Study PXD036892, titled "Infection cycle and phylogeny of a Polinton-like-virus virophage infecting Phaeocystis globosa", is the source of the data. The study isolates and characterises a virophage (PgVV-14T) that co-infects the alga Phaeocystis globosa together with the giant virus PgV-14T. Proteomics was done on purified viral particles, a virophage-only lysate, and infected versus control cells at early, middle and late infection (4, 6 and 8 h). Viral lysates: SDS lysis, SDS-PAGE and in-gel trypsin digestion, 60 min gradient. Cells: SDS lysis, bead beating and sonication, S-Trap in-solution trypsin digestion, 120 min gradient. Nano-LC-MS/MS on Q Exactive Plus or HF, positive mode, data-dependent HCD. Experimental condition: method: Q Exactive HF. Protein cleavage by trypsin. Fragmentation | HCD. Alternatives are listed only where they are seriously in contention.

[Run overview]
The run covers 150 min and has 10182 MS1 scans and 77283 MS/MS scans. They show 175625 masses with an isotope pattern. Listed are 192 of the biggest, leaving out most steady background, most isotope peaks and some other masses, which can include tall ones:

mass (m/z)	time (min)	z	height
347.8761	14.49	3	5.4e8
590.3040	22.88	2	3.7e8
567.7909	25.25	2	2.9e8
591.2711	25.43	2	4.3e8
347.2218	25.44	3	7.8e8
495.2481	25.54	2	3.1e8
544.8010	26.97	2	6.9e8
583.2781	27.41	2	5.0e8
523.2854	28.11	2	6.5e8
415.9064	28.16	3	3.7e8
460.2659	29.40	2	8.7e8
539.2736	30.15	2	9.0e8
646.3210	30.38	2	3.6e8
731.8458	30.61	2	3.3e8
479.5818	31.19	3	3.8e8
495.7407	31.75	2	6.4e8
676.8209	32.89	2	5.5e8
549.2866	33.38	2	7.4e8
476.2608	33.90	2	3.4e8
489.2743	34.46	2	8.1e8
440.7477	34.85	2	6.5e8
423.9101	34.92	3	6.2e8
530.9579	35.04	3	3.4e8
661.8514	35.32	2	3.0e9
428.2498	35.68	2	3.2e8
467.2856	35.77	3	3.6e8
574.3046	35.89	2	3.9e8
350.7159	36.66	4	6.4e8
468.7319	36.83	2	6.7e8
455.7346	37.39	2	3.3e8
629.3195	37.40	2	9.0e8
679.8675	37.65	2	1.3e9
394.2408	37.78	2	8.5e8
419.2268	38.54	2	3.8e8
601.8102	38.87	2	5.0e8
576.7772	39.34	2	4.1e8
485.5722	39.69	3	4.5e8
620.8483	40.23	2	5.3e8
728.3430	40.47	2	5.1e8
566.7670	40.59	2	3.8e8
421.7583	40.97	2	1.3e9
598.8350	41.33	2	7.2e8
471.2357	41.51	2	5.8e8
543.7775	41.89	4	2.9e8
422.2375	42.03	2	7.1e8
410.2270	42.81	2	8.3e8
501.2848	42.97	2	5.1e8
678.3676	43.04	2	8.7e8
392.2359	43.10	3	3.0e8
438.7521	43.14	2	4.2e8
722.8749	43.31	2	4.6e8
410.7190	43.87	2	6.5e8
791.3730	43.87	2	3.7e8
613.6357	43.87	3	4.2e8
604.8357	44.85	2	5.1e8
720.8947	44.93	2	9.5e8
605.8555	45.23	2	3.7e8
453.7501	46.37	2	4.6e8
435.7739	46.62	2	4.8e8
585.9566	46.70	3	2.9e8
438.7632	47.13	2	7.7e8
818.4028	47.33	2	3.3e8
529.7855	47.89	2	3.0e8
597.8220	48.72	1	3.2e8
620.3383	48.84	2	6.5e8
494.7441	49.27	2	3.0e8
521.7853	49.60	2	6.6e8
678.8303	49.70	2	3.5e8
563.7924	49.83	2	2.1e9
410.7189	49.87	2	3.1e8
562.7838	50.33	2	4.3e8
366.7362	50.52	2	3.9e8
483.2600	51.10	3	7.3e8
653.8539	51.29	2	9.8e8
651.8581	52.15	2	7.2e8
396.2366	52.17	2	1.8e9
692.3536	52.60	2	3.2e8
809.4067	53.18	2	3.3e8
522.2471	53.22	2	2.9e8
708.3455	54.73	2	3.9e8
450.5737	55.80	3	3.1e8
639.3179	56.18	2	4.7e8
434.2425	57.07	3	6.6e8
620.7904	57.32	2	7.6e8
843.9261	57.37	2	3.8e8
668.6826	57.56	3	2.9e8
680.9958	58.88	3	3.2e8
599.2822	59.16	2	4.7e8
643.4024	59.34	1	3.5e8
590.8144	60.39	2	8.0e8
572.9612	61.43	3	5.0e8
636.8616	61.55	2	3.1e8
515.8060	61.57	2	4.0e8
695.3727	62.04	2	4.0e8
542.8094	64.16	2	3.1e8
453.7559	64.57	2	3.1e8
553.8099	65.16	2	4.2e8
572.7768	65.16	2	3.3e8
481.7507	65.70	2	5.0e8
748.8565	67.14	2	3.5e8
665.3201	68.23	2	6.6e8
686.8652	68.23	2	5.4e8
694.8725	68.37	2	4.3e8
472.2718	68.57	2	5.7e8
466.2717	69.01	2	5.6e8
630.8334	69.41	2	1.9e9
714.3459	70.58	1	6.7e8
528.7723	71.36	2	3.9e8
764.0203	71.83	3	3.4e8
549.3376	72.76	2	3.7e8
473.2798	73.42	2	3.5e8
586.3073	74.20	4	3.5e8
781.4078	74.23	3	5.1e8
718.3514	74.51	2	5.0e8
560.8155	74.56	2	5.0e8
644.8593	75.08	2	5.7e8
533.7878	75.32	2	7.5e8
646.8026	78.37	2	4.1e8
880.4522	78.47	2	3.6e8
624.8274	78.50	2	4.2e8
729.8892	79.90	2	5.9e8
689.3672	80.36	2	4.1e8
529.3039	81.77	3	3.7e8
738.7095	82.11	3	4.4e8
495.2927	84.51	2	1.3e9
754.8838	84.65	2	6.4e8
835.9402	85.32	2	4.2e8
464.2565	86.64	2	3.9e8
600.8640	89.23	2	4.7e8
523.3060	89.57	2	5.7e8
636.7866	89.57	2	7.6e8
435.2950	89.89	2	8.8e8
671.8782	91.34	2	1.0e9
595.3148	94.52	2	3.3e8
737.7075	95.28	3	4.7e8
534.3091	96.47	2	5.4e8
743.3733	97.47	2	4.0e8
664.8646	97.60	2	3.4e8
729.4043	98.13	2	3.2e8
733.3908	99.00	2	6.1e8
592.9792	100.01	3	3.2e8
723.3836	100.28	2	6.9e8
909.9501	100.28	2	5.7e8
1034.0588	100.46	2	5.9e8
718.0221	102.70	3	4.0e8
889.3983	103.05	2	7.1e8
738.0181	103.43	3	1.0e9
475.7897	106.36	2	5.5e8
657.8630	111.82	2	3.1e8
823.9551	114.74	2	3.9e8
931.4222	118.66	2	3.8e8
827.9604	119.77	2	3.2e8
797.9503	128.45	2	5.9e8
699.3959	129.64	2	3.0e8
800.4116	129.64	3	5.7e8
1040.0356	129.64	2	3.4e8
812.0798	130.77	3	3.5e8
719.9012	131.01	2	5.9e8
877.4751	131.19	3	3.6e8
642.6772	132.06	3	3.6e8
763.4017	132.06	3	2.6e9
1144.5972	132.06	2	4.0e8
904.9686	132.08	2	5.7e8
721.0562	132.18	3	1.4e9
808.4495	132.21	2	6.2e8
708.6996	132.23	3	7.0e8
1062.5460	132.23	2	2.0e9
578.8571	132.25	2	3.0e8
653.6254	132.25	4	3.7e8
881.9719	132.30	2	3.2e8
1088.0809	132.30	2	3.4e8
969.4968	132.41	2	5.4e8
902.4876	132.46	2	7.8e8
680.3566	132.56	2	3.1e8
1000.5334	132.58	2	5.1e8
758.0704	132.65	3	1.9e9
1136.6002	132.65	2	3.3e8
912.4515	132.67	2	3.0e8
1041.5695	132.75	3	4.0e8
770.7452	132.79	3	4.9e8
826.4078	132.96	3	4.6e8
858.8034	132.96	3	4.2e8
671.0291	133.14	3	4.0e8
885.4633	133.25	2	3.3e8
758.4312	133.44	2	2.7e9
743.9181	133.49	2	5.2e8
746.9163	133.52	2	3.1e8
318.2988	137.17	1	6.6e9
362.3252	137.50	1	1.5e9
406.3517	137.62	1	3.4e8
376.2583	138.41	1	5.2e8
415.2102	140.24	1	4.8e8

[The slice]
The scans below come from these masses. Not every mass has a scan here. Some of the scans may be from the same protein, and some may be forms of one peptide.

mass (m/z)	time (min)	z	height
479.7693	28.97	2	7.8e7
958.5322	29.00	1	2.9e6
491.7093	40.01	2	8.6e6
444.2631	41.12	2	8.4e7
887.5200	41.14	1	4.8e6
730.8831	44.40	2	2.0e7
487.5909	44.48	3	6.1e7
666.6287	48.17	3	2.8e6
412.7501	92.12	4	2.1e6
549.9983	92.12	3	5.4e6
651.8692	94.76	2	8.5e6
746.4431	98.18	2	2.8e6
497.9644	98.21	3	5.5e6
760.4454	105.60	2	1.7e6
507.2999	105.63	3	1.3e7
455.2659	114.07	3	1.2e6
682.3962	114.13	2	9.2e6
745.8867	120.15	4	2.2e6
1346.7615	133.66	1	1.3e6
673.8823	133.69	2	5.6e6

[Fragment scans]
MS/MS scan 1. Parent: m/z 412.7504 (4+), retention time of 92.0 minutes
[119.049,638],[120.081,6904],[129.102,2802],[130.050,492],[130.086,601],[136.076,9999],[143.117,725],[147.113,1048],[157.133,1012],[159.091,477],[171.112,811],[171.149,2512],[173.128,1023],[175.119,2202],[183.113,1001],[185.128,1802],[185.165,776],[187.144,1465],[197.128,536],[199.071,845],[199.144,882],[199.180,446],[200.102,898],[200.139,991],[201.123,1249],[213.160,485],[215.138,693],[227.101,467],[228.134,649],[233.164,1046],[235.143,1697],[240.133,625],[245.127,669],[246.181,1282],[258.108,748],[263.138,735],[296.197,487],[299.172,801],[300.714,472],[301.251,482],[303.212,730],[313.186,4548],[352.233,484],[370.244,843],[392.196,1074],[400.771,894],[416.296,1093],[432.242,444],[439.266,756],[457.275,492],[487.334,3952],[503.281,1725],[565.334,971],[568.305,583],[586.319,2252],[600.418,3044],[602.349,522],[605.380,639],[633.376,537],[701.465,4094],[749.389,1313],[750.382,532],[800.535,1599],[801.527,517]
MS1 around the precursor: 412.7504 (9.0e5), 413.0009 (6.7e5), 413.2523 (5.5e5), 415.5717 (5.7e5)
Candidates:
1) KQISEYVVTLALKR (99%)
Protein: ATP synthase CF0 B subunit (atpF, G9FIC4, Phaeocystis antarctica)
What each peak is:
[119.049,638] ?,[120.081,6904] b2-H2O 2+,[129.102,2802] ?,[130.050,492] ?,[130.086,601] ?,[136.076,9999] immonium Y,[143.117,725] ?,[147.113,1048] ?,[157.133,1012] int(LA-CO),[159.091,477] ?,[171.112,811] ?,[171.149,2512] int(VV-CO),[173.128,1023] int(IS-CO),[175.119,2202] y1,[183.113,1001] int(IS-H2O),[185.128,1802] int(LA),[185.165,776] ?,[187.144,1465] int(TL-CO),[197.128,536] int(TL-H2O),[199.071,845] ?,[199.144,882] int(VV),[199.180,446] ?,[200.102,898] ?,[200.139,991] y3-NH3 2+,[201.123,1249] int(IS),[213.160,485] ?,[215.138,693] int(TL),[227.101,467] ?,[228.134,649] ?,[233.164,1046] ?,[235.143,1697] int(YV-CO),[240.133,625] b2-NH3,[245.127,669] ?,[246.181,1282] ?,[258.108,748] ?,[263.138,735] int(YV),[296.197,487] ?,[299.172,801] ?,[300.714,472] y5 2+,[301.251,482] ?,[303.212,730] y2,[313.186,4548] ?,[352.233,484] b3-H2O,[370.244,843] b3,[392.196,1074] ?,[400.771,894] y7 2+,[416.296,1093] y3,[432.242,444] ?,[439.266,756] b4-H2O,[457.275,492] b4,[487.334,3952] y4,[503.281,1725] ?,[565.334,971] ?,[568.305,583] b5-H2O,[586.319,2252] b5,[600.418,3044] y5,[602.349,522] ?,[605.380,639] ?,[633.376,537] ?,[701.465,4094] y6,[749.389,1313] b6,[750.382,532] ?,[800.535,1599] y7,[801.527,517] ?

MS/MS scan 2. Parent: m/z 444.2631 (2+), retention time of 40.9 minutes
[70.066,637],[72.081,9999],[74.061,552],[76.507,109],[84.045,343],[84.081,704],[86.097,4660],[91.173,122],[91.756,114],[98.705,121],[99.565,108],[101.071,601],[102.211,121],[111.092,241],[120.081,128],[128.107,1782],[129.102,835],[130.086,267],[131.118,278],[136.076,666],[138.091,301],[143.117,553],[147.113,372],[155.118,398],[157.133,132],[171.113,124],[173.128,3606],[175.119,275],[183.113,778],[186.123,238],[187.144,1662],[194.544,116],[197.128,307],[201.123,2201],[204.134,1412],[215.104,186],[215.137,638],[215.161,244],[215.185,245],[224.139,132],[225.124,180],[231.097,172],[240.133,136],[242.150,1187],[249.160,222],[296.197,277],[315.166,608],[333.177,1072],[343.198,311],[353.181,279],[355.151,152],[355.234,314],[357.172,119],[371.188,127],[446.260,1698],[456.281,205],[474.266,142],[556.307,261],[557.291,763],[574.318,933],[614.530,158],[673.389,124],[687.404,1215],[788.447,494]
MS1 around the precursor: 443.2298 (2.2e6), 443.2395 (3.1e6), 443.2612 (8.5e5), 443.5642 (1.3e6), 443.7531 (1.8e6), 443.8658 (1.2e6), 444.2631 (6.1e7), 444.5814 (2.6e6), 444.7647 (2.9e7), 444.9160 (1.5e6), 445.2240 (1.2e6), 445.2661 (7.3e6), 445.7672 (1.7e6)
Candidates:
1) VTLQLEGK (99%)
Protein: ATP synthase CF0 B subunit (atpF, G9FIC4, Phaeocystis antarctica)
What each peak is:
[70.066,637] ?,[72.081,9999] immonium V,[74.061,552] immonium T,[76.507,109] ?,[84.045,343] immonium E-H2O,[84.081,704] immonium K-NH3,[86.097,4660] immonium L/I,[91.173,122] ?,[91.756,114] ?,[98.705,121] ?,[99.565,108] ?,[101.071,601] immonium Q,[102.211,121] ?,[111.092,241] ?,[120.081,128] ?,[128.107,1782] ?,[129.102,835] y1-H2O,[130.086,267] y1-NH3,[131.118,278] ?,[136.076,666] ?,[138.091,301] ?,[143.117,553] ?,[147.113,372] y1,[155.118,398] ?,[157.133,132] ?,[171.113,124] ?,[173.128,3606] a2,[175.119,275] ?,[183.113,778] b2-H2O,[186.123,238] y2-H2O,[187.144,1662] int(TL-CO),[194.544,116] ?,[197.128,307] int(TL-H2O),[201.123,2201] b2,[204.134,1412] y2,[215.104,186] ?,[215.137,638] int(TL),[215.161,244] ?,[215.185,245] ?,[224.139,132] ?,[225.124,180] ?,[231.097,172] ?,[240.133,136] ?,[242.150,1187] int(LQ),[249.160,222] ?,[296.197,277] b3-H2O,[315.166,608] y3-H2O,[333.177,1072] y3,[343.198,311] int(TLQ),[353.181,279] ?,[355.151,152] ?,[355.234,314] int(LQL),[357.172,119] ?,[371.188,127] ?,[446.260,1698] y4,[456.281,205] int(TLQL),[474.266,142] ?,[556.307,261] y5-H2O,[557.291,763] y5-NH3,[574.318,933] y5,[614.530,158] ?,[673.389,124] ?,[687.404,1215] y6,[788.447,494] y7

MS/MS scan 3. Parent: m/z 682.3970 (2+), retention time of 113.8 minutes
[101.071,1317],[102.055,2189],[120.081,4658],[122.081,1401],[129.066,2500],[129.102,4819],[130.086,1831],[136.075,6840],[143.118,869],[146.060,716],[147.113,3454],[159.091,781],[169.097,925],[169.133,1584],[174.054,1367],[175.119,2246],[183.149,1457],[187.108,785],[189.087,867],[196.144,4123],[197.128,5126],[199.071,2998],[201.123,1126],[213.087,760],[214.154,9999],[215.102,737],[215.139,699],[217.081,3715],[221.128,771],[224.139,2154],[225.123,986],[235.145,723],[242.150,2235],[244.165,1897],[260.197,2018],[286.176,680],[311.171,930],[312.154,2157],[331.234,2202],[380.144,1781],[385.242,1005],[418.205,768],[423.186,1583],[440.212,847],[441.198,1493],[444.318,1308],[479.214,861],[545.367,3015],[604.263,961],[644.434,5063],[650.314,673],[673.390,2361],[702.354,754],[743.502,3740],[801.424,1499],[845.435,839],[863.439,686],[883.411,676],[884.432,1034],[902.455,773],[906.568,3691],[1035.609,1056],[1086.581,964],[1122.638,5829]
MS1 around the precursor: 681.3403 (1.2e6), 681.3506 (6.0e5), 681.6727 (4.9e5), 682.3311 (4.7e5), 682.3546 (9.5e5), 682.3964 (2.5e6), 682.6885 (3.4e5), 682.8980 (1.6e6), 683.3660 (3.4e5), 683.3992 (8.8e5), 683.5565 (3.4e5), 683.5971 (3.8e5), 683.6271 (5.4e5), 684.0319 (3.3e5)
Candidates:
1) QISEYVVTLALK (99%)
Protein: ATP synthase CF0 B subunit (atpF, G9FIC4, Phaeocystis antarctica)
What each peak is:
[101.071,1317] a1,[102.055,2189] immonium E,[120.081,4658] ?,[122.081,1401] ?,[129.066,2500] ?,[129.102,4819] y1-H2O,[130.086,1831] y1-NH3,[136.075,6840] immonium Y,[143.118,869] ?,[146.060,716] ?,[147.113,3454] y1,[159.091,781] ?,[169.097,925] ?,[169.133,1584] ?,[174.054,1367] ?,[175.119,2246] ?,[183.149,1457] ?,[187.108,785] ?,[189.087,867] int(SE-CO),[196.144,4123] ?,[197.128,5126] int(TL-H2O),[199.071,2998] int(SE-H2O),[201.123,1126] int(IS),[213.087,760] ?,[214.154,9999] a2,[215.102,737] ?,[215.139,699] int(TL),[217.081,3715] int(SE),[221.128,771] ?,[224.139,2154] b2-H2O,[225.123,986] b2-NH3,[235.145,723] ?,[242.150,2235] b2,[244.165,1897] ?,[260.197,2018] y2,[286.176,680] int(TLA),[311.171,930] b3-H2O,[312.154,2157] b3-NH3,[331.234,2202] y3,[380.144,1781] int(SEY),[385.242,1005] int(VTLA),[418.205,768] ?,[423.186,1583] ?,[440.212,847] b4-H2O,[441.198,1493] b4-NH3,[444.318,1308] y4,[479.214,861] int(SEYV),[545.367,3015] y5,[604.263,961] b5-NH3,[644.434,5063] y6,[650.314,673] ?,[673.390,2361] precursor-H2O 2+,[702.354,754] ?,[743.502,3740] y7,[801.424,1499] ?,[845.435,839] ?,[863.439,686] ?,[883.411,676] ?,[884.432,1034] ?,[902.455,773] b8-H2O,[906.568,3691] y8,[1035.609,1056] y9,[1086.581,964] b10-H2O,[1122.638,5829] y10

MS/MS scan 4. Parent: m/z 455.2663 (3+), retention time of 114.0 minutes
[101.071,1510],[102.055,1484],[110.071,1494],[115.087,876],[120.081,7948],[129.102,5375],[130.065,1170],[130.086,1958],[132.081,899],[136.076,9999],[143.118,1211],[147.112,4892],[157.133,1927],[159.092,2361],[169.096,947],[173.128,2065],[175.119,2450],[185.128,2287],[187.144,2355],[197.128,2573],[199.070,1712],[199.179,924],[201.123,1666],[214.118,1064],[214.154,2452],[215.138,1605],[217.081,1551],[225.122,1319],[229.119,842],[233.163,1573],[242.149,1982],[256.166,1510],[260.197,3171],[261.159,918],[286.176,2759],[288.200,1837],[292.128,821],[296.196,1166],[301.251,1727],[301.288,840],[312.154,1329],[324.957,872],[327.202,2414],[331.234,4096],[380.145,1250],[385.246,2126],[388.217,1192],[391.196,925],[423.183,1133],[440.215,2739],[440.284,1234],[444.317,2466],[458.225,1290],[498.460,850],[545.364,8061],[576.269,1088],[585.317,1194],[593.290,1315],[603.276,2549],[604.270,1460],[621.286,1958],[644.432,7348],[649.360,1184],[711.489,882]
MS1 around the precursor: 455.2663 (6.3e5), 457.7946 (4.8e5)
The same neutral mass as scan 3, in a different charge state and at about the same time. Shared peaks include that scan's b2, y1, y2, y3, y4, y5 and y6.
Candidates:
1) QISEYVVTLALK (99%)
Protein: ATP synthase CF0 B subunit (atpF, G9FIC4, Phaeocystis antarctica)
What each peak is:
[101.071,1510] a1,[102.055,1484] immonium E,[110.071,1494] ?,[115.087,876] ?,[120.081,7948] ?,[129.102,5375] y1-H2O,[130.065,1170] ?,[130.086,1958] y1-NH3,[132.081,899] ?,[136.076,9999] immonium Y,[143.118,1211] ?,[147.112,4892] y1,[157.133,1927] int(LA-CO),[159.092,2361] ?,[169.096,947] ?,[173.128,2065] int(IS-CO),[175.119,2450] ?,[185.128,2287] int(LA),[187.144,2355] int(TL-CO),[197.128,2573] int(TL-H2O),[199.070,1712] int(SE-H2O),[199.179,924] ?,[201.123,1666] int(IS),[214.118,1064] ?,[214.154,2452] a2,[215.138,1605] int(TL),[217.081,1551] int(SE),[225.122,1319] b2-NH3,[229.119,842] ?,[233.163,1573] ?,[242.149,1982] b2,[256.166,1510] ?,[260.197,3171] y2,[261.159,918] ?,[286.176,2759] int(TLA),[288.200,1837] ?,[292.128,821] ?,[296.196,1166] ?,[301.251,1727] ?,[301.288,840] ?,[312.154,1329] b3-NH3,[324.957,872] ?,[327.202,2414] ?,[331.234,4096] y3,[380.145,1250] int(SEY),[385.246,2126] int(VTLA),[388.217,1192] ?,[391.196,925] ?,[423.183,1133] ?,[440.215,2739] b4-H2O,[440.284,1234] ?,[444.317,2466] y4,[458.225,1290] b4,[498.460,850] ?,[545.364,8061] y5,[576.269,1088] ?,[585.317,1194] ?,[593.290,1315] a5,[603.276,2549] b5-H2O,[604.270,1460] ?,[621.286,1958] b5,[644.432,7348] y6,[649.360,1184] ?,[711.489,882] ?

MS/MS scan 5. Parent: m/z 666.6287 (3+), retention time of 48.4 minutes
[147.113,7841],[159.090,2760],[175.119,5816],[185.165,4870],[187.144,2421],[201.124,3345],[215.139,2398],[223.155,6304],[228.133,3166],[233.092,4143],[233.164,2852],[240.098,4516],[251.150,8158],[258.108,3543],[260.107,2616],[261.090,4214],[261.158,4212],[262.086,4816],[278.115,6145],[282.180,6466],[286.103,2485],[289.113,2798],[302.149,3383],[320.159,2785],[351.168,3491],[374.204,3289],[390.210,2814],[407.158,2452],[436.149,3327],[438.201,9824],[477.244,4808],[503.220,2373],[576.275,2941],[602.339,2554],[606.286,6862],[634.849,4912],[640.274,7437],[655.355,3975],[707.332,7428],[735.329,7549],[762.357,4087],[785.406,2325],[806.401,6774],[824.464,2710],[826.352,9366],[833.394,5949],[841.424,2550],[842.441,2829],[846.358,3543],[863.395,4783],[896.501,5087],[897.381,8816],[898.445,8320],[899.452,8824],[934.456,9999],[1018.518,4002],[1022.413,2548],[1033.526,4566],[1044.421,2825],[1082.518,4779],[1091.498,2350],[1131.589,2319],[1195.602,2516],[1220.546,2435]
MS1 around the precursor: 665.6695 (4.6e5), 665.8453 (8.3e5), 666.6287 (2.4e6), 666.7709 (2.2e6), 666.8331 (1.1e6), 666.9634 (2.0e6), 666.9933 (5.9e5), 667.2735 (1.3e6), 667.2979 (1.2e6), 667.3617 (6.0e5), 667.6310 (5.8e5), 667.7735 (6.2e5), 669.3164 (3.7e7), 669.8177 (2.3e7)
Candidates:
1) YNEQDKEDLQEESGWK (99%)
Protein: Transmembrane 9 superfamily member (PANT1444_LOCUS2193, A0A7S0E094, Phaeocystis antarctica)
What each peak is:
[147.113,7841] y1,[159.090,2760] immonium W,[175.119,5816] ?,[185.165,4870] ?,[187.144,2421] ?,[201.124,3345] ?,[215.139,2398] ?,[223.155,6304] ?,[228.133,3166] ?,[233.092,4143] ?,[233.164,2852] ?,[240.098,4516] ?,[251.150,8158] ?,[258.108,3543] ?,[260.107,2616] b2-H2O,[261.090,4214] b2-NH3,[261.158,4212] ?,[262.086,4816] ?,[278.115,6145] b2,[282.180,6466] ?,[286.103,2485] ?,[289.113,2798] ?,[302.149,3383] ?,[320.159,2785] ?,[351.168,3491] ?,[374.204,3289] ?,[390.210,2814] y3,[407.158,2452] b3,[436.149,3327] ?,[438.201,9824] ?,[477.244,4808] y4,[503.220,2373] ?,[576.275,2941] ?,[602.339,2554] ?,[606.286,6862] y5,[634.849,4912] ?,[640.274,7437] ?,[655.355,3975] ?,[707.332,7428] ?,[735.329,7549] y6,[762.357,4087] ?,[785.406,2325] ?,[806.401,6774] ?,[824.464,2710] ?,[826.352,9366] ?,[833.394,5949] ?,[841.424,2550] ?,[842.441,2829] ?,[846.358,3543] y7-NH3,[863.395,4783] y7,[896.501,5087] ?,[897.381,8816] ?,[898.445,8320] ?,[899.452,8824] ?,[934.456,9999] ?,[1018.518,4002] ?,[1022.413,2548] b8,[1033.526,4566] ?,[1044.421,2825] ?,[1082.518,4779] ?,[1091.498,2350] y9,[1131.589,2319] ?,[1195.602,2516] ?,[1220.546,2435] y10

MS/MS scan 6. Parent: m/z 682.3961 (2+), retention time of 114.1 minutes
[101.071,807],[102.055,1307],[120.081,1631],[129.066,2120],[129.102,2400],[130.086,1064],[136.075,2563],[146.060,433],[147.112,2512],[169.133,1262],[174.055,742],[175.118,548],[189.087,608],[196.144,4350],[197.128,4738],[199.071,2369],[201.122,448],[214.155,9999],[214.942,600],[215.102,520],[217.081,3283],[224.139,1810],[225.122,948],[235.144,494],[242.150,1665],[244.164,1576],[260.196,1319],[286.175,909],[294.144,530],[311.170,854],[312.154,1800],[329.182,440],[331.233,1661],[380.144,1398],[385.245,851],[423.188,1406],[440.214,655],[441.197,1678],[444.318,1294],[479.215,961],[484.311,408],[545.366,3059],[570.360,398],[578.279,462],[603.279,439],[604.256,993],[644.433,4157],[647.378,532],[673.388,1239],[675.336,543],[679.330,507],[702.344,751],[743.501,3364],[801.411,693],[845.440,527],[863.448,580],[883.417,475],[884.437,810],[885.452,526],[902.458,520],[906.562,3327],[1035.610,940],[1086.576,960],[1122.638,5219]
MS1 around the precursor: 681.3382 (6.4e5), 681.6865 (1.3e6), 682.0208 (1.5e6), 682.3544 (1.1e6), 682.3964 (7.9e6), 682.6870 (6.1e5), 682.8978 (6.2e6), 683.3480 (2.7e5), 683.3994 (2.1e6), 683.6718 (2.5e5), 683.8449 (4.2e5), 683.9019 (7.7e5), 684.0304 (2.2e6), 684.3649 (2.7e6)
Same neutral mass as scan 4, at another charge and at about the same time. Shared peaks include that scan's b2, y1, y2, y3, y4, y5 and y6.
Candidates:
1) QISEYVVTLALK (99%)
Protein: ATP synthase CF0 B subunit (atpF, G9FIC4, Phaeocystis antarctica)
What each peak is:
[101.071,807] a1,[102.055,1307] immonium E,[120.081,1631] ?,[129.066,2120] ?,[129.102,2400] y1-H2O,[130.086,1064] y1-NH3,[136.075,2563] immonium Y,[146.060,433] ?,[147.112,2512] y1,[169.133,1262] ?,[174.055,742] ?,[175.118,548] ?,[189.087,608] int(SE-CO),[196.144,4350] ?,[197.128,4738] ?,[199.071,2369] int(SE-H2O),[201.122,448] int(IS),[214.155,9999] a2,[214.942,600] ?,[215.102,520] ?,[217.081,3283] int(SE),[224.139,1810] b2-H2O,[225.122,948] b2-NH3,[235.144,494] ?,[242.150,1665] b2,[244.164,1576] ?,[260.196,1319] y2,[286.175,909] int(TLA),[294.144,530] ?,[311.170,854] b3-H2O,[312.154,1800] b3-NH3,[329.182,440] b3,[331.233,1661] y3,[380.144,1398] int(SEY),[385.245,851] int(VTLA),[423.188,1406] ?,[440.214,655] b4-H2O,[441.197,1678] b4-NH3,[444.318,1294] y4,[479.215,961] int(SEYV),[484.311,408] ?,[545.366,3059] y5,[570.360,398] ?,[578.279,462] ?,[603.279,439] b5-H2O,[604.256,993] b5-NH3,[644.433,4157] y6,[647.378,532] ?,[673.388,1239] precursor-H2O 2+,[675.336,543] ?,[679.330,507] ?,[702.344,751] b6-H2O,[743.501,3364] y7,[801.411,693] b7-H2O,[845.440,527] ?,[863.448,580] ?,[883.417,475] ?,[884.437,810] ?,[885.452,526] ?,[902.458,520] b8-H2O,[906.562,3327] y8,[1035.610,940] y9,[1086.576,960] b10-H2O,[1122.638,5219] y10

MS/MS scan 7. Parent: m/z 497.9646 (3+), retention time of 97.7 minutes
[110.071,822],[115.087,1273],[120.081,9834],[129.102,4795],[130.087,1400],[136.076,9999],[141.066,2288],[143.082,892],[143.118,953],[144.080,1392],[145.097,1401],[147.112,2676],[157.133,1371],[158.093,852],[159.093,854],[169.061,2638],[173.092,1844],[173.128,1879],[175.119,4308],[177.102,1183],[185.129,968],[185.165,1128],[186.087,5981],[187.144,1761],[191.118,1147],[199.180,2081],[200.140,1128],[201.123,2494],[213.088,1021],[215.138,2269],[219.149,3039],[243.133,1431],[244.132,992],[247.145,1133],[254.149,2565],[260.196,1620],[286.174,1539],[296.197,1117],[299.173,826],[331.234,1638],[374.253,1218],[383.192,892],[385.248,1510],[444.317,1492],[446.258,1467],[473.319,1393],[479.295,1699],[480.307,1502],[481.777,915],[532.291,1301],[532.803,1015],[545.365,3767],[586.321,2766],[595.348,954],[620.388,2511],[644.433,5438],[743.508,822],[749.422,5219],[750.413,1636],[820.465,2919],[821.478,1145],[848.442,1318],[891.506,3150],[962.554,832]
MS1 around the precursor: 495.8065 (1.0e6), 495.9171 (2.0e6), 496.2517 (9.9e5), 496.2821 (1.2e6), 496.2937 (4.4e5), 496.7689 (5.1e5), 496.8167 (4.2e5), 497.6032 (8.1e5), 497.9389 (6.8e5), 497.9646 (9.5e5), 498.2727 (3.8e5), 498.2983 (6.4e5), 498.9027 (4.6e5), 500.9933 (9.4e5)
Against scan 3, the neutral mass is about 128.09 Da heavier. The peaks in common include that scan's y1, y2, y3, y4, y5, y6 and y7.
Candidates:
1) KQISEYVVTLALK (99%)
Protein: ATP synthase CF0 B subunit (atpF, G9FIC4, Phaeocystis antarctica)
What each peak is:
[110.071,822] ?,[115.087,1273] ?,[120.081,9834] b2-H2O 2+,[129.102,4795] y1-H2O,[130.087,1400] y1-NH3,[136.076,9999] immonium Y,[141.066,2288] ?,[143.082,892] ?,[143.118,953] ?,[144.080,1392] ?,[145.097,1401] ?,[147.112,2676] y1,[157.133,1371] ?,[158.093,852] ?,[159.093,854] ?,[169.061,2638] ?,[173.092,1844] ?,[173.128,1879] ?,[175.119,4308] ?,[177.102,1183] ?,[185.129,968] ?,[185.165,1128] ?,[186.087,5981] ?,[187.144,1761] ?,[191.118,1147] ?,[199.180,2081] ?,[200.140,1128] ?,[201.123,2494] ?,[213.088,1021] ?,[215.138,2269] ?,[219.149,3039] ?,[243.133,1431] ?,[244.132,992] ?,[247.145,1133] ?,[254.149,2565] ?,[260.196,1620] y2,[286.174,1539] int(TLA),[296.197,1117] ?,[299.173,826] ?,[331.234,1638] y3,[374.253,1218] ?,[383.192,892] ?,[385.248,1510] ?,[444.317,1492] y4,[446.258,1467] ?,[473.319,1393] ?,[479.295,1699] ?,[480.307,1502] ?,[481.777,915] ?,[532.291,1301] ?,[532.803,1015] ?,[545.365,3767] y5,[586.321,2766] b5,[595.348,954] ?,[620.388,2511] ?,[644.433,5438] y6,[743.508,822] y7,[749.422,5219] ?,[750.413,1636] ?,[820.465,2919] ?,[821.478,1145] ?,[848.442,1318] b7,[891.506,3150] ?,[962.554,832] ?

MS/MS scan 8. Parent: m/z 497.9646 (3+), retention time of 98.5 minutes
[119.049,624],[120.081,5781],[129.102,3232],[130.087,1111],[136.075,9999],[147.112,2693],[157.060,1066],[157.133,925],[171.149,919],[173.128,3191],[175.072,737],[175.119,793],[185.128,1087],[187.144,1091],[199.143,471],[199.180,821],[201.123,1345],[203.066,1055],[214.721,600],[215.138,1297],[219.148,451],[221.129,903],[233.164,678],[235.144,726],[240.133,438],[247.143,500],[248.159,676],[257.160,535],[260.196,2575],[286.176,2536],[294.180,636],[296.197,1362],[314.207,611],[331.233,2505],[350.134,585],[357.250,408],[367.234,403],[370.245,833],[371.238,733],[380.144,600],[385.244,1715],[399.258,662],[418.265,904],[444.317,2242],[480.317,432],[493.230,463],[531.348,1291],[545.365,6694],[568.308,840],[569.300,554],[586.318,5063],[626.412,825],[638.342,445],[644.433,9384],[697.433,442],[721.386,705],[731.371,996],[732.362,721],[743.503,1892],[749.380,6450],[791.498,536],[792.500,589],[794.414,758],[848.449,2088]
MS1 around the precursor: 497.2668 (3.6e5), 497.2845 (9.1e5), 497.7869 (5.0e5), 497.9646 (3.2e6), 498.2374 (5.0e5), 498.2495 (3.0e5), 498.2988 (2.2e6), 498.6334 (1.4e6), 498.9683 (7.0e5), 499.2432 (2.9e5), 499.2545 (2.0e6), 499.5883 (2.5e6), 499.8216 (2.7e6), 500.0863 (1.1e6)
Same precursor as scan 7. Shared peaks include that scan's b7, y1, y2, y3, y4, y5, y6 and y7.
Candidates:
1) KQISEYVVTLALK (99%)
Protein: ATP synthase CF0 B subunit (atpF, G9FIC4, Phaeocystis antarctica)
What each peak is:
[119.049,624] ?,[120.081,5781] b2-H2O 2+,[129.102,3232] y1-H2O,[130.087,1111] y1-NH3,[136.075,9999] immonium Y,[147.112,2693] y1,[157.060,1066] ?,[157.133,925] int(LA-CO),[171.149,919] int(VV-CO),[173.128,3191] int(IS-CO),[175.072,737] ?,[175.119,793] ?,[185.128,1087] int(LA),[187.144,1091] int(TL-CO),[199.143,471] int(VV),[199.180,821] ?,[201.123,1345] int(IS),[203.066,1055] ?,[214.721,600] ?,[215.138,1297] int(TL),[219.148,451] ?,[221.129,903] ?,[233.164,678] ?,[235.144,726] ?,[240.133,438] b2-NH3,[247.143,500] ?,[248.159,676] ?,[257.160,535] b2,[260.196,2575] y2,[286.176,2536] int(TLA),[294.180,636] ?,[296.197,1362] ?,[314.207,611] y3-NH3,[331.233,2505] y3,[350.134,585] ?,[357.250,408] ?,[367.234,403] ?,[370.245,833] b3,[371.238,733] ?,[380.144,600] int(SEY),[385.244,1715] int(VTLA),[399.258,662] int(TLAL),[418.265,904] ?,[444.317,2242] y4,[480.317,432] ?,[493.230,463] int(ISEY),[531.348,1291] ?,[545.365,6694] y5,[568.308,840] b5-H2O,[569.300,554] ?,[586.318,5063] b5,[626.412,825] ?,[638.342,445] ?,[644.433,9384] y6,[697.433,442] ?,[721.386,705] a6,[731.371,996] b6-H2O,[732.362,721] b6-NH3,[743.503,1892] y7,[749.380,6450] b6,[791.498,536] ?,[792.500,589] ?,[794.414,758] ?,[848.449,2088] b7

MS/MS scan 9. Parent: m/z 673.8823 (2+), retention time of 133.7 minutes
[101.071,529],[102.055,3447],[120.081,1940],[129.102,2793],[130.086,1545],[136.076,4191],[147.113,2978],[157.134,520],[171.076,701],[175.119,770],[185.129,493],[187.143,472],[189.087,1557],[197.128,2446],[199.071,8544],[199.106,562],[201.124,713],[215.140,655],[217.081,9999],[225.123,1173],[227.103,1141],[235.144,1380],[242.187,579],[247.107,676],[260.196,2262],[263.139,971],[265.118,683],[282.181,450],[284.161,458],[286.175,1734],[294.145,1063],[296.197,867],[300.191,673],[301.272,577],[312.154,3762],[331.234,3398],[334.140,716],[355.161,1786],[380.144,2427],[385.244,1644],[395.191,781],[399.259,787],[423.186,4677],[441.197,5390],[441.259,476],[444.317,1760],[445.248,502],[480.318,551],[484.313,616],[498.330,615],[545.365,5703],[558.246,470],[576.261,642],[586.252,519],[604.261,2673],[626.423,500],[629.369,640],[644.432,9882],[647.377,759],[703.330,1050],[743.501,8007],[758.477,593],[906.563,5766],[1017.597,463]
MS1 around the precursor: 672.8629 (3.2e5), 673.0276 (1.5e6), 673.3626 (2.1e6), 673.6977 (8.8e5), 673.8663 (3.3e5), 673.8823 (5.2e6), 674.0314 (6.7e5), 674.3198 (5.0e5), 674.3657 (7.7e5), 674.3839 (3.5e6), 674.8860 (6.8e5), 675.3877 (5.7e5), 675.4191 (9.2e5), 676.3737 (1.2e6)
Against scan 4, the neutral mass is about 17.03 Da lighter. The peaks in common include scan 4's y1, y2, y3, y4, y5 and y6. Moved by the same mass: that scan's b2 to 225.12, b4 to 441.20, b5 to 604.26.
Candidates:
1) [-17.0265]-QISEYVVTLALK (99%)
Protein: ATP synthase CF0 B subunit (atpF, G9FIC4, Phaeocystis antarctica)
What each peak is:
[101.071,529] immonium Q,[102.055,3447] immonium E,[120.081,1940] ?,[129.102,2793] y1-H2O,[130.086,1545] y1-NH3,[136.076,4191] immonium Y,[147.113,2978] y1,[157.134,520] int(LA-CO),[171.076,701] ?,[175.119,770] ?,[185.129,493] int(LA),[187.143,472] int(TL-CO),[189.087,1557] int(SE-CO),[197.128,2446] a2,[199.071,8544] int(SE-H2O),[199.106,562] ?,[201.124,713] int(IS),[215.140,655] int(TL),[217.081,9999] int(SE),[225.123,1173] b2,[227.103,1141] ?,[235.144,1380] int(YV-CO),[242.187,579] y2-H2O,[247.107,676] ?,[260.196,2262] y2,[263.139,971] int(YV),[265.118,683] ?,[282.181,450] int(VVT-H2O),[284.161,458] a3,[286.175,1734] int(TLA),[294.145,1063] b3-H2O,[296.197,867] ?,[300.191,673] int(VVT),[301.272,577] ?,[312.154,3762] b3,[331.234,3398] y3,[334.140,716] ?,[355.161,1786] ?,[380.144,2427] int(SEY),[385.244,1644] int(VTLA),[395.191,781] ?,[399.259,787] int(TLAL),[423.186,4677] b4-H2O,[441.197,5390] b4,[441.259,476] ?,[444.317,1760] y4,[445.248,502] ?,[480.318,551] ?,[484.313,616] ?,[498.330,615] ?,[545.365,5703] y5,[558.246,470] ?,[576.261,642] ?,[586.252,519] b5-H2O,[604.261,2673] b5,[626.423,500] y6-H2O,[629.369,640] ?,[644.432,9882] y6,[647.377,759] ?,[703.330,1050] b6,[743.501,8007] y7,[758.477,593] ?,[906.563,5766] y8,[1017.597,463] y9-H2O

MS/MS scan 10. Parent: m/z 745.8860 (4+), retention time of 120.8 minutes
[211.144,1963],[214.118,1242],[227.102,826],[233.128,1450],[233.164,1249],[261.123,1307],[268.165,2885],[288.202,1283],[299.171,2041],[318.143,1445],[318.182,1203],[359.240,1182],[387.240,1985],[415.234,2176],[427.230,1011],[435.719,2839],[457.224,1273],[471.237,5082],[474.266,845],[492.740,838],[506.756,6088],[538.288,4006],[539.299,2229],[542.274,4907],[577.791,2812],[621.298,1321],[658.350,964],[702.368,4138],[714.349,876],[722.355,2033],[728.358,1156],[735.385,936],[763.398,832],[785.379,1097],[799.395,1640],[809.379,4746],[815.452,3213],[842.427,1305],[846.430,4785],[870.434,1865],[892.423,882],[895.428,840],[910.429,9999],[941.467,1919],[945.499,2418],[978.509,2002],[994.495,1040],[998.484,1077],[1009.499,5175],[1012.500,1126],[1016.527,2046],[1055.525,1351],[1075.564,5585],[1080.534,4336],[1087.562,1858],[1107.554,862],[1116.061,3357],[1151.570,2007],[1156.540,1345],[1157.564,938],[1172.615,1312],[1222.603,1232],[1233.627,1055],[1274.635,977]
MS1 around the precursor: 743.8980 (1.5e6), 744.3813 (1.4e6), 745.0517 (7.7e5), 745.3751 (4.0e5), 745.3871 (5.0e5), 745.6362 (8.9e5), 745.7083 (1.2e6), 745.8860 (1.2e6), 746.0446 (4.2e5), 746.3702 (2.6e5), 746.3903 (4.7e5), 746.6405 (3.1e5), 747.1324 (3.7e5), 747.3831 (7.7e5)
Candidates:
1) GYPLGFIGSVERPGSVEGTPYLYNHLR selected as M+2 (99%)
Protein: Transmembrane 9 superfamily member (PANT1444_LOCUS2193, A0A7S0E094, Phaeocystis antarctica)
What each peak is:
[211.144,1963] ?,[214.118,1242] ?,[227.102,826] ?,[233.128,1450] ?,[233.164,1249] ?,[261.123,1307] ?,[268.165,2885] int(PLG),[288.202,1283] y2,[299.171,2041] ?,[318.143,1445] b3,[318.182,1203] int(LGF),[359.240,1182] ?,[387.240,1985] ?,[415.234,2176] int(PLGF),[427.230,1011] ?,[435.719,2839] ?,[457.224,1273] ?,[471.237,5082] ?,[474.266,845] ?,[492.740,838] ?,[506.756,6088] ?,[538.288,4006] y8 2+,[539.299,2229] y4,[542.274,4907] ?,[577.791,2812] ?,[621.298,1321] ?,[658.350,964] ?,[702.368,4138] y5,[714.349,876] ?,[722.355,2033] ?,[728.358,1156] ?,[735.385,936] ?,[763.398,832] ?,[785.379,1097] ?,[799.395,1640] ?,[809.379,4746] ?,[815.452,3213] y6,[842.427,1305] ?,[846.430,4785] ?,[870.434,1865] ?,[892.423,882] ?,[895.428,840] ?,[910.429,9999] ?,[941.467,1919] ?,[945.499,2418] ?,[978.509,2002] y7,[994.495,1040] y17 2+,[998.484,1077] ?,[1009.499,5175] ?,[1012.500,1126] ?,[1016.527,2046] ?,[1055.525,1351] ?,[1075.564,5585] y8,[1080.534,4336] ?,[1087.562,1858] y19 2+,[1107.554,862] y20-NH3 2+,[1116.061,3357] y20 2+,[1151.570,2007] ?,[1156.540,1345] ?,[1157.564,938] ?,[1172.615,1312] y21 2+,[1222.603,1232] ?,[1233.627,1055] y10,[1274.635,977] y23 2+

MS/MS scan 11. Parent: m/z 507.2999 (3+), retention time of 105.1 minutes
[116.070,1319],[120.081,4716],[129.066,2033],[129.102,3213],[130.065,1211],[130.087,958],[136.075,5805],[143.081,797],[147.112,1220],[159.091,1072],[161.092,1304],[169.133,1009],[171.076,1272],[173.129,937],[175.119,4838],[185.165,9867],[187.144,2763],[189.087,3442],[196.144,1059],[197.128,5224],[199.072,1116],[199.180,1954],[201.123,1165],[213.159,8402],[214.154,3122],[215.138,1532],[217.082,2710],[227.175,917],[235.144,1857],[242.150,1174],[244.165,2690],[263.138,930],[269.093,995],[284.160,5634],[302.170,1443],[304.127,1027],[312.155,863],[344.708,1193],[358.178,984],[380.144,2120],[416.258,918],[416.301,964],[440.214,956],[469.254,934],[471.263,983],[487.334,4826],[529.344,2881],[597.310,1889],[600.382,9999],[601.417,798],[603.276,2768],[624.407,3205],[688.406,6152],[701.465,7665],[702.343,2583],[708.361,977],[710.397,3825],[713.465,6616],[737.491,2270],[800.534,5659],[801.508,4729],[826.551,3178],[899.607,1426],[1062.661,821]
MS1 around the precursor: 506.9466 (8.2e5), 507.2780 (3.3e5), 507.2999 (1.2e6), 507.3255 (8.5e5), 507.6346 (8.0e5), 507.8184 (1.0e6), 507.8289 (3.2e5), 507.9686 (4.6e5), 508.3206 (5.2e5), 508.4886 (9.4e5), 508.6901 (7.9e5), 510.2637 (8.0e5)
Compared with scan 1, this peptide measures about 128.09 Da lighter. The peaks in common include scan 1's y1, y3, y4, y6 and y7. Moved by the same mass: that scan's b3 to 242.15 (b2 here).
Candidates:
1) QISEYVVTLALKR (99%)
Protein: ATP synthase CF0 B subunit (atpF, G9FIC4, Phaeocystis antarctica)
What each peak is:
[116.070,1319] ?,[120.081,4716] ?,[129.066,2033] ?,[129.102,3213] ?,[130.065,1211] ?,[130.087,958] ?,[136.075,5805] immonium Y,[143.081,797] ?,[147.112,1220] ?,[159.091,1072] ?,[161.092,1304] ?,[169.133,1009] ?,[171.076,1272] ?,[173.129,937] ?,[175.119,4838] y1,[185.165,9867] ?,[187.144,2763] ?,[189.087,3442] ?,[196.144,1059] ?,[197.128,5224] ?,[199.072,1116] ?,[199.180,1954] ?,[201.123,1165] ?,[213.159,8402] ?,[214.154,3122] a2,[215.138,1532] ?,[217.082,2710] ?,[227.175,917] ?,[235.144,1857] ?,[242.150,1174] b2,[244.165,2690] ?,[263.138,930] ?,[269.093,995] ?,[284.160,5634] ?,[302.170,1443] ?,[304.127,1027] ?,[312.155,863] b3-NH3,[344.708,1193] ?,[358.178,984] ?,[380.144,2120] int(SEY),[416.258,918] ?,[416.301,964] y3,[440.214,956] b4-H2O,[469.254,934] ?,[471.263,983] ?,[487.334,4826] y4,[529.344,2881] ?,[597.310,1889] ?,[600.382,9999] ?,[601.417,798] ?,[603.276,2768] b5-H2O,[624.407,3205] ?,[688.406,6152] ?,[701.465,7665] y6,[702.343,2583] b6-H2O,[708.361,977] ?,[710.397,3825] ?,[713.465,6616] ?,[737.491,2270] ?,[800.534,5659] y7,[801.508,4729] ?,[826.551,3178] ?,[899.607,1426] y8,[1062.661,821] y9

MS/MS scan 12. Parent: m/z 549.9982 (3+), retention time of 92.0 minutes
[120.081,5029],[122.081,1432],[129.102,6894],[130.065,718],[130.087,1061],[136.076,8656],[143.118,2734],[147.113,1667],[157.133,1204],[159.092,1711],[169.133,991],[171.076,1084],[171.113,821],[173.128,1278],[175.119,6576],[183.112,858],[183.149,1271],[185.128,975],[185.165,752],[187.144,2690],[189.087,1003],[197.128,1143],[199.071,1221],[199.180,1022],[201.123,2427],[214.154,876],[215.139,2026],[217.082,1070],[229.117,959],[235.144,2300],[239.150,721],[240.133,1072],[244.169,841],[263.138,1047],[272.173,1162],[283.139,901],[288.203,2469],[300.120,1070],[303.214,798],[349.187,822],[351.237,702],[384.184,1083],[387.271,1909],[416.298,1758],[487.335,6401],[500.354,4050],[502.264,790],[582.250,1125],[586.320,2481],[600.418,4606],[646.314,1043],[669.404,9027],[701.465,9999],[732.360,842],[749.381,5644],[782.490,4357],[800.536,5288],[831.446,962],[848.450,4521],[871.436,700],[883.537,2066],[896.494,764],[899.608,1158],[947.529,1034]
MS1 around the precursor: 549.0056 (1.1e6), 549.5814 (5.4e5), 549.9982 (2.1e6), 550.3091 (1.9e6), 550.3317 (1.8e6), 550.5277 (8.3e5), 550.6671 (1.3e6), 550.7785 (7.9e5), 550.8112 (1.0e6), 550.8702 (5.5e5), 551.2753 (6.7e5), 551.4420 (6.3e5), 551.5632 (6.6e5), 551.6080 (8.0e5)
The same neutral mass as scan 1, at another charge and at about the same time. Shared peaks include scan 1's b6, y1, y2, y3, y4, y5, y6 and y7.
Candidates:
1) KQISEYVVTLALKR (99%)
Protein: ATP synthase CF0 B subunit (atpF, G9FIC4, Phaeocystis antarctica)
What each peak is:
[120.081,5029] b2-H2O 2+,[122.081,1432] ?,[129.102,6894] ?,[130.065,718] ?,[130.087,1061] ?,[136.076,8656] immonium Y,[143.118,2734] ?,[147.113,1667] ?,[157.133,1204] int(LA-CO),[159.092,1711] ?,[169.133,991] ?,[171.076,1084] ?,[171.113,821] ?,[173.128,1278] int(IS-CO),[175.119,6576] y1,[183.112,858] int(IS-H2O),[183.149,1271] ?,[185.128,975] int(LA),[185.165,752] ?,[187.144,2690] int(TL-CO),[189.087,1003] int(SE-CO),[197.128,1143] int(TL-H2O),[199.071,1221] int(SE-H2O),[199.180,1022] ?,[201.123,2427] int(IS),[214.154,876] ?,[215.139,2026] int(TL),[217.082,1070] int(SE),[229.117,959] ?,[235.144,2300] int(YV-CO),[239.150,721] b2-H2O,[240.133,1072] b2-NH3,[244.169,841] y4 2+,[263.138,1047] int(YV),[272.173,1162] ?,[283.139,901] ?,[288.203,2469] ?,[300.120,1070] ?,[303.214,798] y2,[349.187,822] ?,[351.237,702] y6 2+,[384.184,1083] ?,[387.271,1909] ?,[416.298,1758] y3,[487.335,6401] y4,[500.354,4050] ?,[502.264,790] ?,[582.250,1125] ?,[586.320,2481] b5,[600.418,4606] y5,[646.314,1043] ?,[669.404,9027] ?,[701.465,9999] y6,[732.360,842] b6-NH3,[749.381,5644] b6,[782.490,4357] ?,[800.536,5288] y7,[831.446,962] ?,[848.450,4521] b7,[871.436,700] ?,[883.537,2066] ?,[896.494,764] ?,[899.608,1158] y8,[947.529,1034] ?

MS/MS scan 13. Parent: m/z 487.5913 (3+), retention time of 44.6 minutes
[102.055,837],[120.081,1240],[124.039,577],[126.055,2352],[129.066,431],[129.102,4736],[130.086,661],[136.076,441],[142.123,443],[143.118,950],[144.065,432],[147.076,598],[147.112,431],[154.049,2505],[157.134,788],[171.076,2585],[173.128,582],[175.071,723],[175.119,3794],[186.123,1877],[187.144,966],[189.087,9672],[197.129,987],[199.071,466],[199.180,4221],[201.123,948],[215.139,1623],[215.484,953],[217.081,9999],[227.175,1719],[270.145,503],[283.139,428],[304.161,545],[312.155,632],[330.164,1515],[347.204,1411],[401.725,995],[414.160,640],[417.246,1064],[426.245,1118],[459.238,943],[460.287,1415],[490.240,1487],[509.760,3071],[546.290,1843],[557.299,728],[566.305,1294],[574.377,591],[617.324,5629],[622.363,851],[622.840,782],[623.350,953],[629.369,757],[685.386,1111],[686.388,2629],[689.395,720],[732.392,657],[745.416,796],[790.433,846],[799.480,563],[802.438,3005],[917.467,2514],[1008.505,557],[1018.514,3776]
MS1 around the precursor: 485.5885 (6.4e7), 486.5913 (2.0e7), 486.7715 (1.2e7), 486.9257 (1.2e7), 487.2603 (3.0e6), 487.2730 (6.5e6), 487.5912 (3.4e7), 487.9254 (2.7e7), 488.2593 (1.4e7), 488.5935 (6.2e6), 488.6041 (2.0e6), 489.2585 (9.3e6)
Candidates:
1) SEILTDGKAEIER (99%)
Protein: ATP synthase CF0 B subunit (atpF, G9FIC4, Phaeocystis antarctica)
What each peak is:
[102.055,837] immonium E,[120.081,1240] ?,[124.039,577] ?,[126.055,2352] ?,[129.066,431] ?,[129.102,4736] ?,[130.086,661] ?,[136.076,441] ?,[142.123,443] ?,[143.118,950] ?,[144.065,432] ?,[147.076,598] ?,[147.112,431] ?,[154.049,2505] ?,[157.134,788] ?,[171.076,2585] ?,[173.128,582] ?,[175.071,723] ?,[175.119,3794] y1,[186.123,1877] int(GK),[187.144,966] int(LT-CO),[189.087,9672] a2,[197.129,987] int(LT-H2O),[199.071,466] b2-H2O,[199.180,4221] int(IL-CO),[201.123,948] ?,[215.139,1623] int(LT),[215.484,953] ?,[217.081,9999] b2,[227.175,1719] int(IL),[270.145,503] ?,[283.139,428] ?,[304.161,545] y2,[312.155,632] b3-H2O,[330.164,1515] b3,[347.204,1411] ?,[401.725,995] y7 2+,[414.160,640] ?,[417.246,1064] y3,[426.245,1118] ?,[459.238,943] y8 2+,[460.287,1415] ?,[490.240,1487] ?,[509.760,3071] y9 2+,[546.290,1843] y4,[557.299,728] y10-H2O 2+,[566.305,1294] y10 2+,[574.377,591] ?,[617.324,5629] y5,[622.363,851] ?,[622.840,782] y11 2+,[623.350,953] ?,[629.369,757] ?,[685.386,1111] ?,[686.388,2629] ?,[689.395,720] ?,[732.392,657] ?,[745.416,796] y6,[790.433,846] ?,[799.480,563] ?,[802.438,3005] y7,[917.467,2514] y8,[1008.505,557] ?,[1018.514,3776] y9

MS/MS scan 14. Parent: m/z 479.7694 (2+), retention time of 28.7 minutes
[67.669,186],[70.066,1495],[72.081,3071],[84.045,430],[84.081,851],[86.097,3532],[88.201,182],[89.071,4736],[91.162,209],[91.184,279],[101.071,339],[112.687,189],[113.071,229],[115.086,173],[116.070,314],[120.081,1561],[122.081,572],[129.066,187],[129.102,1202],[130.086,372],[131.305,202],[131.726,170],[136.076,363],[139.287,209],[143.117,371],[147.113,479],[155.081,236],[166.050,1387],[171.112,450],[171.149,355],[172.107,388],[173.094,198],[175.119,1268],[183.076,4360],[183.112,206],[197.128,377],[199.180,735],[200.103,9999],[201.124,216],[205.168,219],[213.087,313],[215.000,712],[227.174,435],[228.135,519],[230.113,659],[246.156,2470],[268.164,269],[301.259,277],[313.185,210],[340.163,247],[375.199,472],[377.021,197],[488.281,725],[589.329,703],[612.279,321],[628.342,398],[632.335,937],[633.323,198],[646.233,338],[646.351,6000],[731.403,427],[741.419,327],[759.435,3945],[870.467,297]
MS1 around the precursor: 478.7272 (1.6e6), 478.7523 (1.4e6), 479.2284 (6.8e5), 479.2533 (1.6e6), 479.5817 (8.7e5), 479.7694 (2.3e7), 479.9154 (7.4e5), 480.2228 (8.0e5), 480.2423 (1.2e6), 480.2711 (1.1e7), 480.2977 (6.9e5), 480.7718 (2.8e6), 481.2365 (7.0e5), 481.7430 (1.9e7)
Candidates:
1) AQIGTIEAR (99%)
Protein: ATP synthase CF0 B subunit (atpF, G9FIC4, Phaeocystis antarctica)
What each peak is:
[67.669,186] ?,[70.066,1495] ?,[72.081,3071] ?,[84.045,430] immonium E-H2O,[84.081,851] ?,[86.097,3532] immonium L/I,[88.201,182] ?,[89.071,4736] ?,[91.162,209] ?,[91.184,279] ?,[101.071,339] immonium Q,[112.687,189] ?,[113.071,229] ?,[115.086,173] ?,[116.070,314] ?,[120.081,1561] ?,[122.081,572] ?,[129.066,187] ?,[129.102,1202] ?,[130.086,372] ?,[131.305,202] ?,[131.726,170] ?,[136.076,363] ?,[139.287,209] ?,[143.117,371] int(IG-CO),[147.113,479] ?,[155.081,236] ?,[166.050,1387] ?,[171.112,450] int(IG),[171.149,355] ?,[172.107,388] a2,[173.094,198] ?,[175.119,1268] y1,[183.076,4360] b2-NH3,[183.112,206] ?,[197.128,377] ?,[199.180,735] ?,[200.103,9999] b2,[201.124,216] ?,[205.168,219] ?,[213.087,313] ?,[215.000,712] ?,[227.174,435] ?,[228.135,519] ?,[230.113,659] ?,[246.156,2470] y2,[268.164,269] ?,[301.259,277] ?,[313.185,210] b3,[340.163,247] ?,[375.199,472] y3,[377.021,197] ?,[488.281,725] y4,[589.329,703] y5,[612.279,321] ?,[628.342,398] y6-H2O,[632.335,937] ?,[633.323,198] ?,[646.233,338] ?,[646.351,6000] y6,[731.403,427] ?,[741.419,327] y7-H2O,[759.435,3945] y7,[870.467,297] y8-NH3

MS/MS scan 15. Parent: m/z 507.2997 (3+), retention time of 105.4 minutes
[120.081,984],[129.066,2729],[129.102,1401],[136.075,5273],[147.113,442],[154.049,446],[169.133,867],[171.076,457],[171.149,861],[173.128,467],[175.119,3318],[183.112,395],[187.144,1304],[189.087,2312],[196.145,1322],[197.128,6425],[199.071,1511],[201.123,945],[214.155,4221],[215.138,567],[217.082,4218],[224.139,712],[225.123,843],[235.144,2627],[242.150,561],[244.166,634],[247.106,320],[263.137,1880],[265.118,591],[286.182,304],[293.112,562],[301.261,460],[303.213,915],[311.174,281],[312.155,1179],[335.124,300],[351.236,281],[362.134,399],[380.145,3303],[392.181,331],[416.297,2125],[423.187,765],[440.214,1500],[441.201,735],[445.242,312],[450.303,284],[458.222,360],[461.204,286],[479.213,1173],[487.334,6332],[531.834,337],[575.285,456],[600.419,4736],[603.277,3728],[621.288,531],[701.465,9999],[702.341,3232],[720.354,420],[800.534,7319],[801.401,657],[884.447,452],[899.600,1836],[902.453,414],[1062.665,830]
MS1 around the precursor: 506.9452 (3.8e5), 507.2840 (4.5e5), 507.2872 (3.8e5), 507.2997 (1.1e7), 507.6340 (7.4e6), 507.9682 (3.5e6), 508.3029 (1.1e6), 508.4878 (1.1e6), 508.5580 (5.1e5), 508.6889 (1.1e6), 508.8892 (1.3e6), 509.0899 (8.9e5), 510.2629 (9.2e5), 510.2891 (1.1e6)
The same precursor as scan 11 and at about the same time. Shared peaks include that scan's b2, y1, y3, y4, y6, y7, y8 and y9.
Candidates:
1) QISEYVVTLALKR (99%)
Protein: ATP synthase CF0 B subunit (atpF, G9FIC4, Phaeocystis antarctica)
What each peak is:
[120.081,984] ?,[129.066,2729] ?,[129.102,1401] ?,[136.075,5273] immonium Y,[147.113,442] ?,[154.049,446] ?,[169.133,867] ?,[171.076,457] ?,[171.149,861] ?,[173.128,467] int(IS-CO),[175.119,3318] y1,[183.112,395] int(IS-H2O),[187.144,1304] int(TL-CO),[189.087,2312] int(SE-CO),[196.145,1322] ?,[197.128,6425] int(TL-H2O),[199.071,1511] int(SE-H2O),[201.123,945] int(IS),[214.155,4221] a2,[215.138,567] int(TL),[217.082,4218] int(SE),[224.139,712] b2-H2O,[225.123,843] b2-NH3,[235.144,2627] int(YV-CO),[242.150,561] b2,[244.166,634] ?,[247.106,320] ?,[263.137,1880] int(YV),[265.118,591] int(EY-CO),[286.182,304] ?,[293.112,562] int(EY),[301.261,460] ?,[303.213,915] y2,[311.174,281] b3-H2O,[312.155,1179] b3-NH3,[335.124,300] ?,[351.236,281] y6 2+,[362.134,399] int(SEY-H2O),[380.145,3303] int(SEY),[392.181,331] int(EYV),[416.297,2125] y3,[423.187,765] ?,[440.214,1500] b4-H2O,[441.201,735] b4-NH3,[445.242,312] ?,[450.303,284] y8 2+,[458.222,360] b4,[461.204,286] ?,[479.213,1173] int(SEYV),[487.334,6332] y4,[531.834,337] y9 2+,[575.285,456] ?,[600.419,4736] y5,[603.277,3728] b5-H2O,[621.288,531] b5,[701.465,9999] y6,[702.341,3232] b6-H2O,[720.354,420] b6,[800.534,7319] y7,[801.401,657] ?,[884.447,452] ?,[899.600,1836] y8,[902.453,414] b8-H2O,[1062.665,830] y9

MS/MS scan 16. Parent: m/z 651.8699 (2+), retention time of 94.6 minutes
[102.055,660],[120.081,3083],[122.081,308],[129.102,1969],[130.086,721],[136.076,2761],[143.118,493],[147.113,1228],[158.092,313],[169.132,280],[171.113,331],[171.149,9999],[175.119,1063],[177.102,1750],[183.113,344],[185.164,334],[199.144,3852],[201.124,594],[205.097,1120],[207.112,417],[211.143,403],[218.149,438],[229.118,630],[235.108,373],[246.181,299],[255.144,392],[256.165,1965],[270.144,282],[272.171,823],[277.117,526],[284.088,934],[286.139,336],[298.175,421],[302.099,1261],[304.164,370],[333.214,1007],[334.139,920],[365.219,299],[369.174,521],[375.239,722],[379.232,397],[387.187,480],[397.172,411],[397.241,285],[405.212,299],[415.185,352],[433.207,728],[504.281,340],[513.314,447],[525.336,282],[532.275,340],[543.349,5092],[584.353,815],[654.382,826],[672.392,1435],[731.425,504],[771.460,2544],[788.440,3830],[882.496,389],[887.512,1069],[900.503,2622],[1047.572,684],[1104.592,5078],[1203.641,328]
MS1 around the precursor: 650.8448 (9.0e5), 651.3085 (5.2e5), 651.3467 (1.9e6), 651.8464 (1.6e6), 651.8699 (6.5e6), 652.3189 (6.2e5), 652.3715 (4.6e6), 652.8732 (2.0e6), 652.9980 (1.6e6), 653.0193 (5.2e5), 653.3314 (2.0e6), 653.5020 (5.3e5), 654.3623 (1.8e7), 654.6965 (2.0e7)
Candidates:
1) VVGFEVEPLSVK (99%)
Protein: Transmembrane 9 superfamily member (PANT1444_LOCUS2193, A0A7S0E094, Phaeocystis antarctica)
What each peak is:
[102.055,660] immonium E,[120.081,3083] immonium F,[122.081,308] ?,[129.102,1969] y1-H2O,[130.086,721] y1-NH3,[136.076,2761] ?,[143.118,493] ?,[147.113,1228] y1,[158.092,313] ?,[169.132,280] ?,[171.113,331] ?,[171.149,9999] a2,[175.119,1063] ?,[177.102,1750] int(GF-CO),[183.113,344] int(LS-H2O),[185.164,334] ?,[199.144,3852] b2,[201.124,594] int(LS),[205.097,1120] int(GF),[207.112,417] ?,[211.143,403] int(PL),[218.149,438] ?,[229.118,630] int(EV),[235.108,373] ?,[246.181,299] y2,[255.144,392] ?,[256.165,1965] b3,[270.144,282] ?,[272.171,823] ?,[277.117,526] int(FE),[284.088,934] ?,[286.139,336] ?,[298.175,421] int(PLS),[302.099,1261] ?,[304.164,370] int(VGF),[333.214,1007] y3,[334.139,920] int(GFE),[365.219,299] ?,[369.174,521] ?,[375.239,722] ?,[379.232,397] ?,[387.187,480] ?,[397.172,411] ?,[397.241,285] int(PLSV),[405.212,299] ?,[415.185,352] ?,[433.207,728] int(VGFE),[504.281,340] a5,[513.314,447] ?,[525.336,282] y5-H2O,[532.275,340] b5,[543.349,5092] y5,[584.353,815] ?,[654.382,826] y6-H2O,[672.392,1435] y6,[731.425,504] ?,[771.460,2544] y7,[788.440,3830] ?,[882.496,389] y8-H2O,[887.512,1069] ?,[900.503,2622] y8,[1047.572,684] y9,[1104.592,5078] y10,[1203.641,328] ?

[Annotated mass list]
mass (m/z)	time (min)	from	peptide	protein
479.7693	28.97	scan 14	AQIGTIEAR	atpF
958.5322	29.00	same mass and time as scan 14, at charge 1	AQIGTIEAR	atpF
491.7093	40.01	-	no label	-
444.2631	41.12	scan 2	VTLQLEGK	atpF
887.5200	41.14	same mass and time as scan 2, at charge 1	VTLQLEGK	atpF
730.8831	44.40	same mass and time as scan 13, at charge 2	SEILTDGKAEIER	atpF
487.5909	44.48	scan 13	SEILTDGKAEIER	atpF
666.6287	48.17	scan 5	YNEQDKEDLQEESGWK	Transmembrane 9 superfamily member (A0A7S0E094)
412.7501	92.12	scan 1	KQISEYVVTLALKR	atpF
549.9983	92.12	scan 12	KQISEYVVTLALKR	atpF
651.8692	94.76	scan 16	VVGFEVEPLSVK	Transmembrane 9 superfamily member (A0A7S0E094)
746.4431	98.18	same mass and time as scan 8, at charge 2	KQISEYVVTLALK	atpF
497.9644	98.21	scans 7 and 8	KQISEYVVTLALK	atpF
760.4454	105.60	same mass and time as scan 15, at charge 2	QISEYVVTLALKR	atpF
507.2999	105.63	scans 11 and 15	QISEYVVTLALKR	atpF
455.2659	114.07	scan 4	QISEYVVTLALK	atpF
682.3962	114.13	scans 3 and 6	QISEYVVTLALK	atpF
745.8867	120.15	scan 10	GYPLGFIGSVERPGSVEGTPYLYNHLR selected as M+2	Transmembrane 9 superfamily member (A0A7S0E094)
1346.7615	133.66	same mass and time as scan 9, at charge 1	[-17.0265]-QISEYVVTLALK	atpF
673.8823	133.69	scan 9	[-17.0265]-QISEYVVTLALK	atpF

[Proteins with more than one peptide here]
- Scans 1, 2, 3, 4, 6, 7, 8, 9, 11, 12, 13, 14 and 15: 7 peptides of ATP synthase CF0 B subunit (atpF, G9FIC4, Phaeocystis antarctica). These scans cover residues 105-117, 124-132 and 135-156 of its 175 residues.
- Scans 5, 10 and 16: 3 peptides of Transmembrane 9 superfamily member (PANT1444_LOCUS2193, A0A7S0E094, Phaeocystis antarctica). These scans cover residues 156-182, 198-209 and 315-330 of its 580 residues.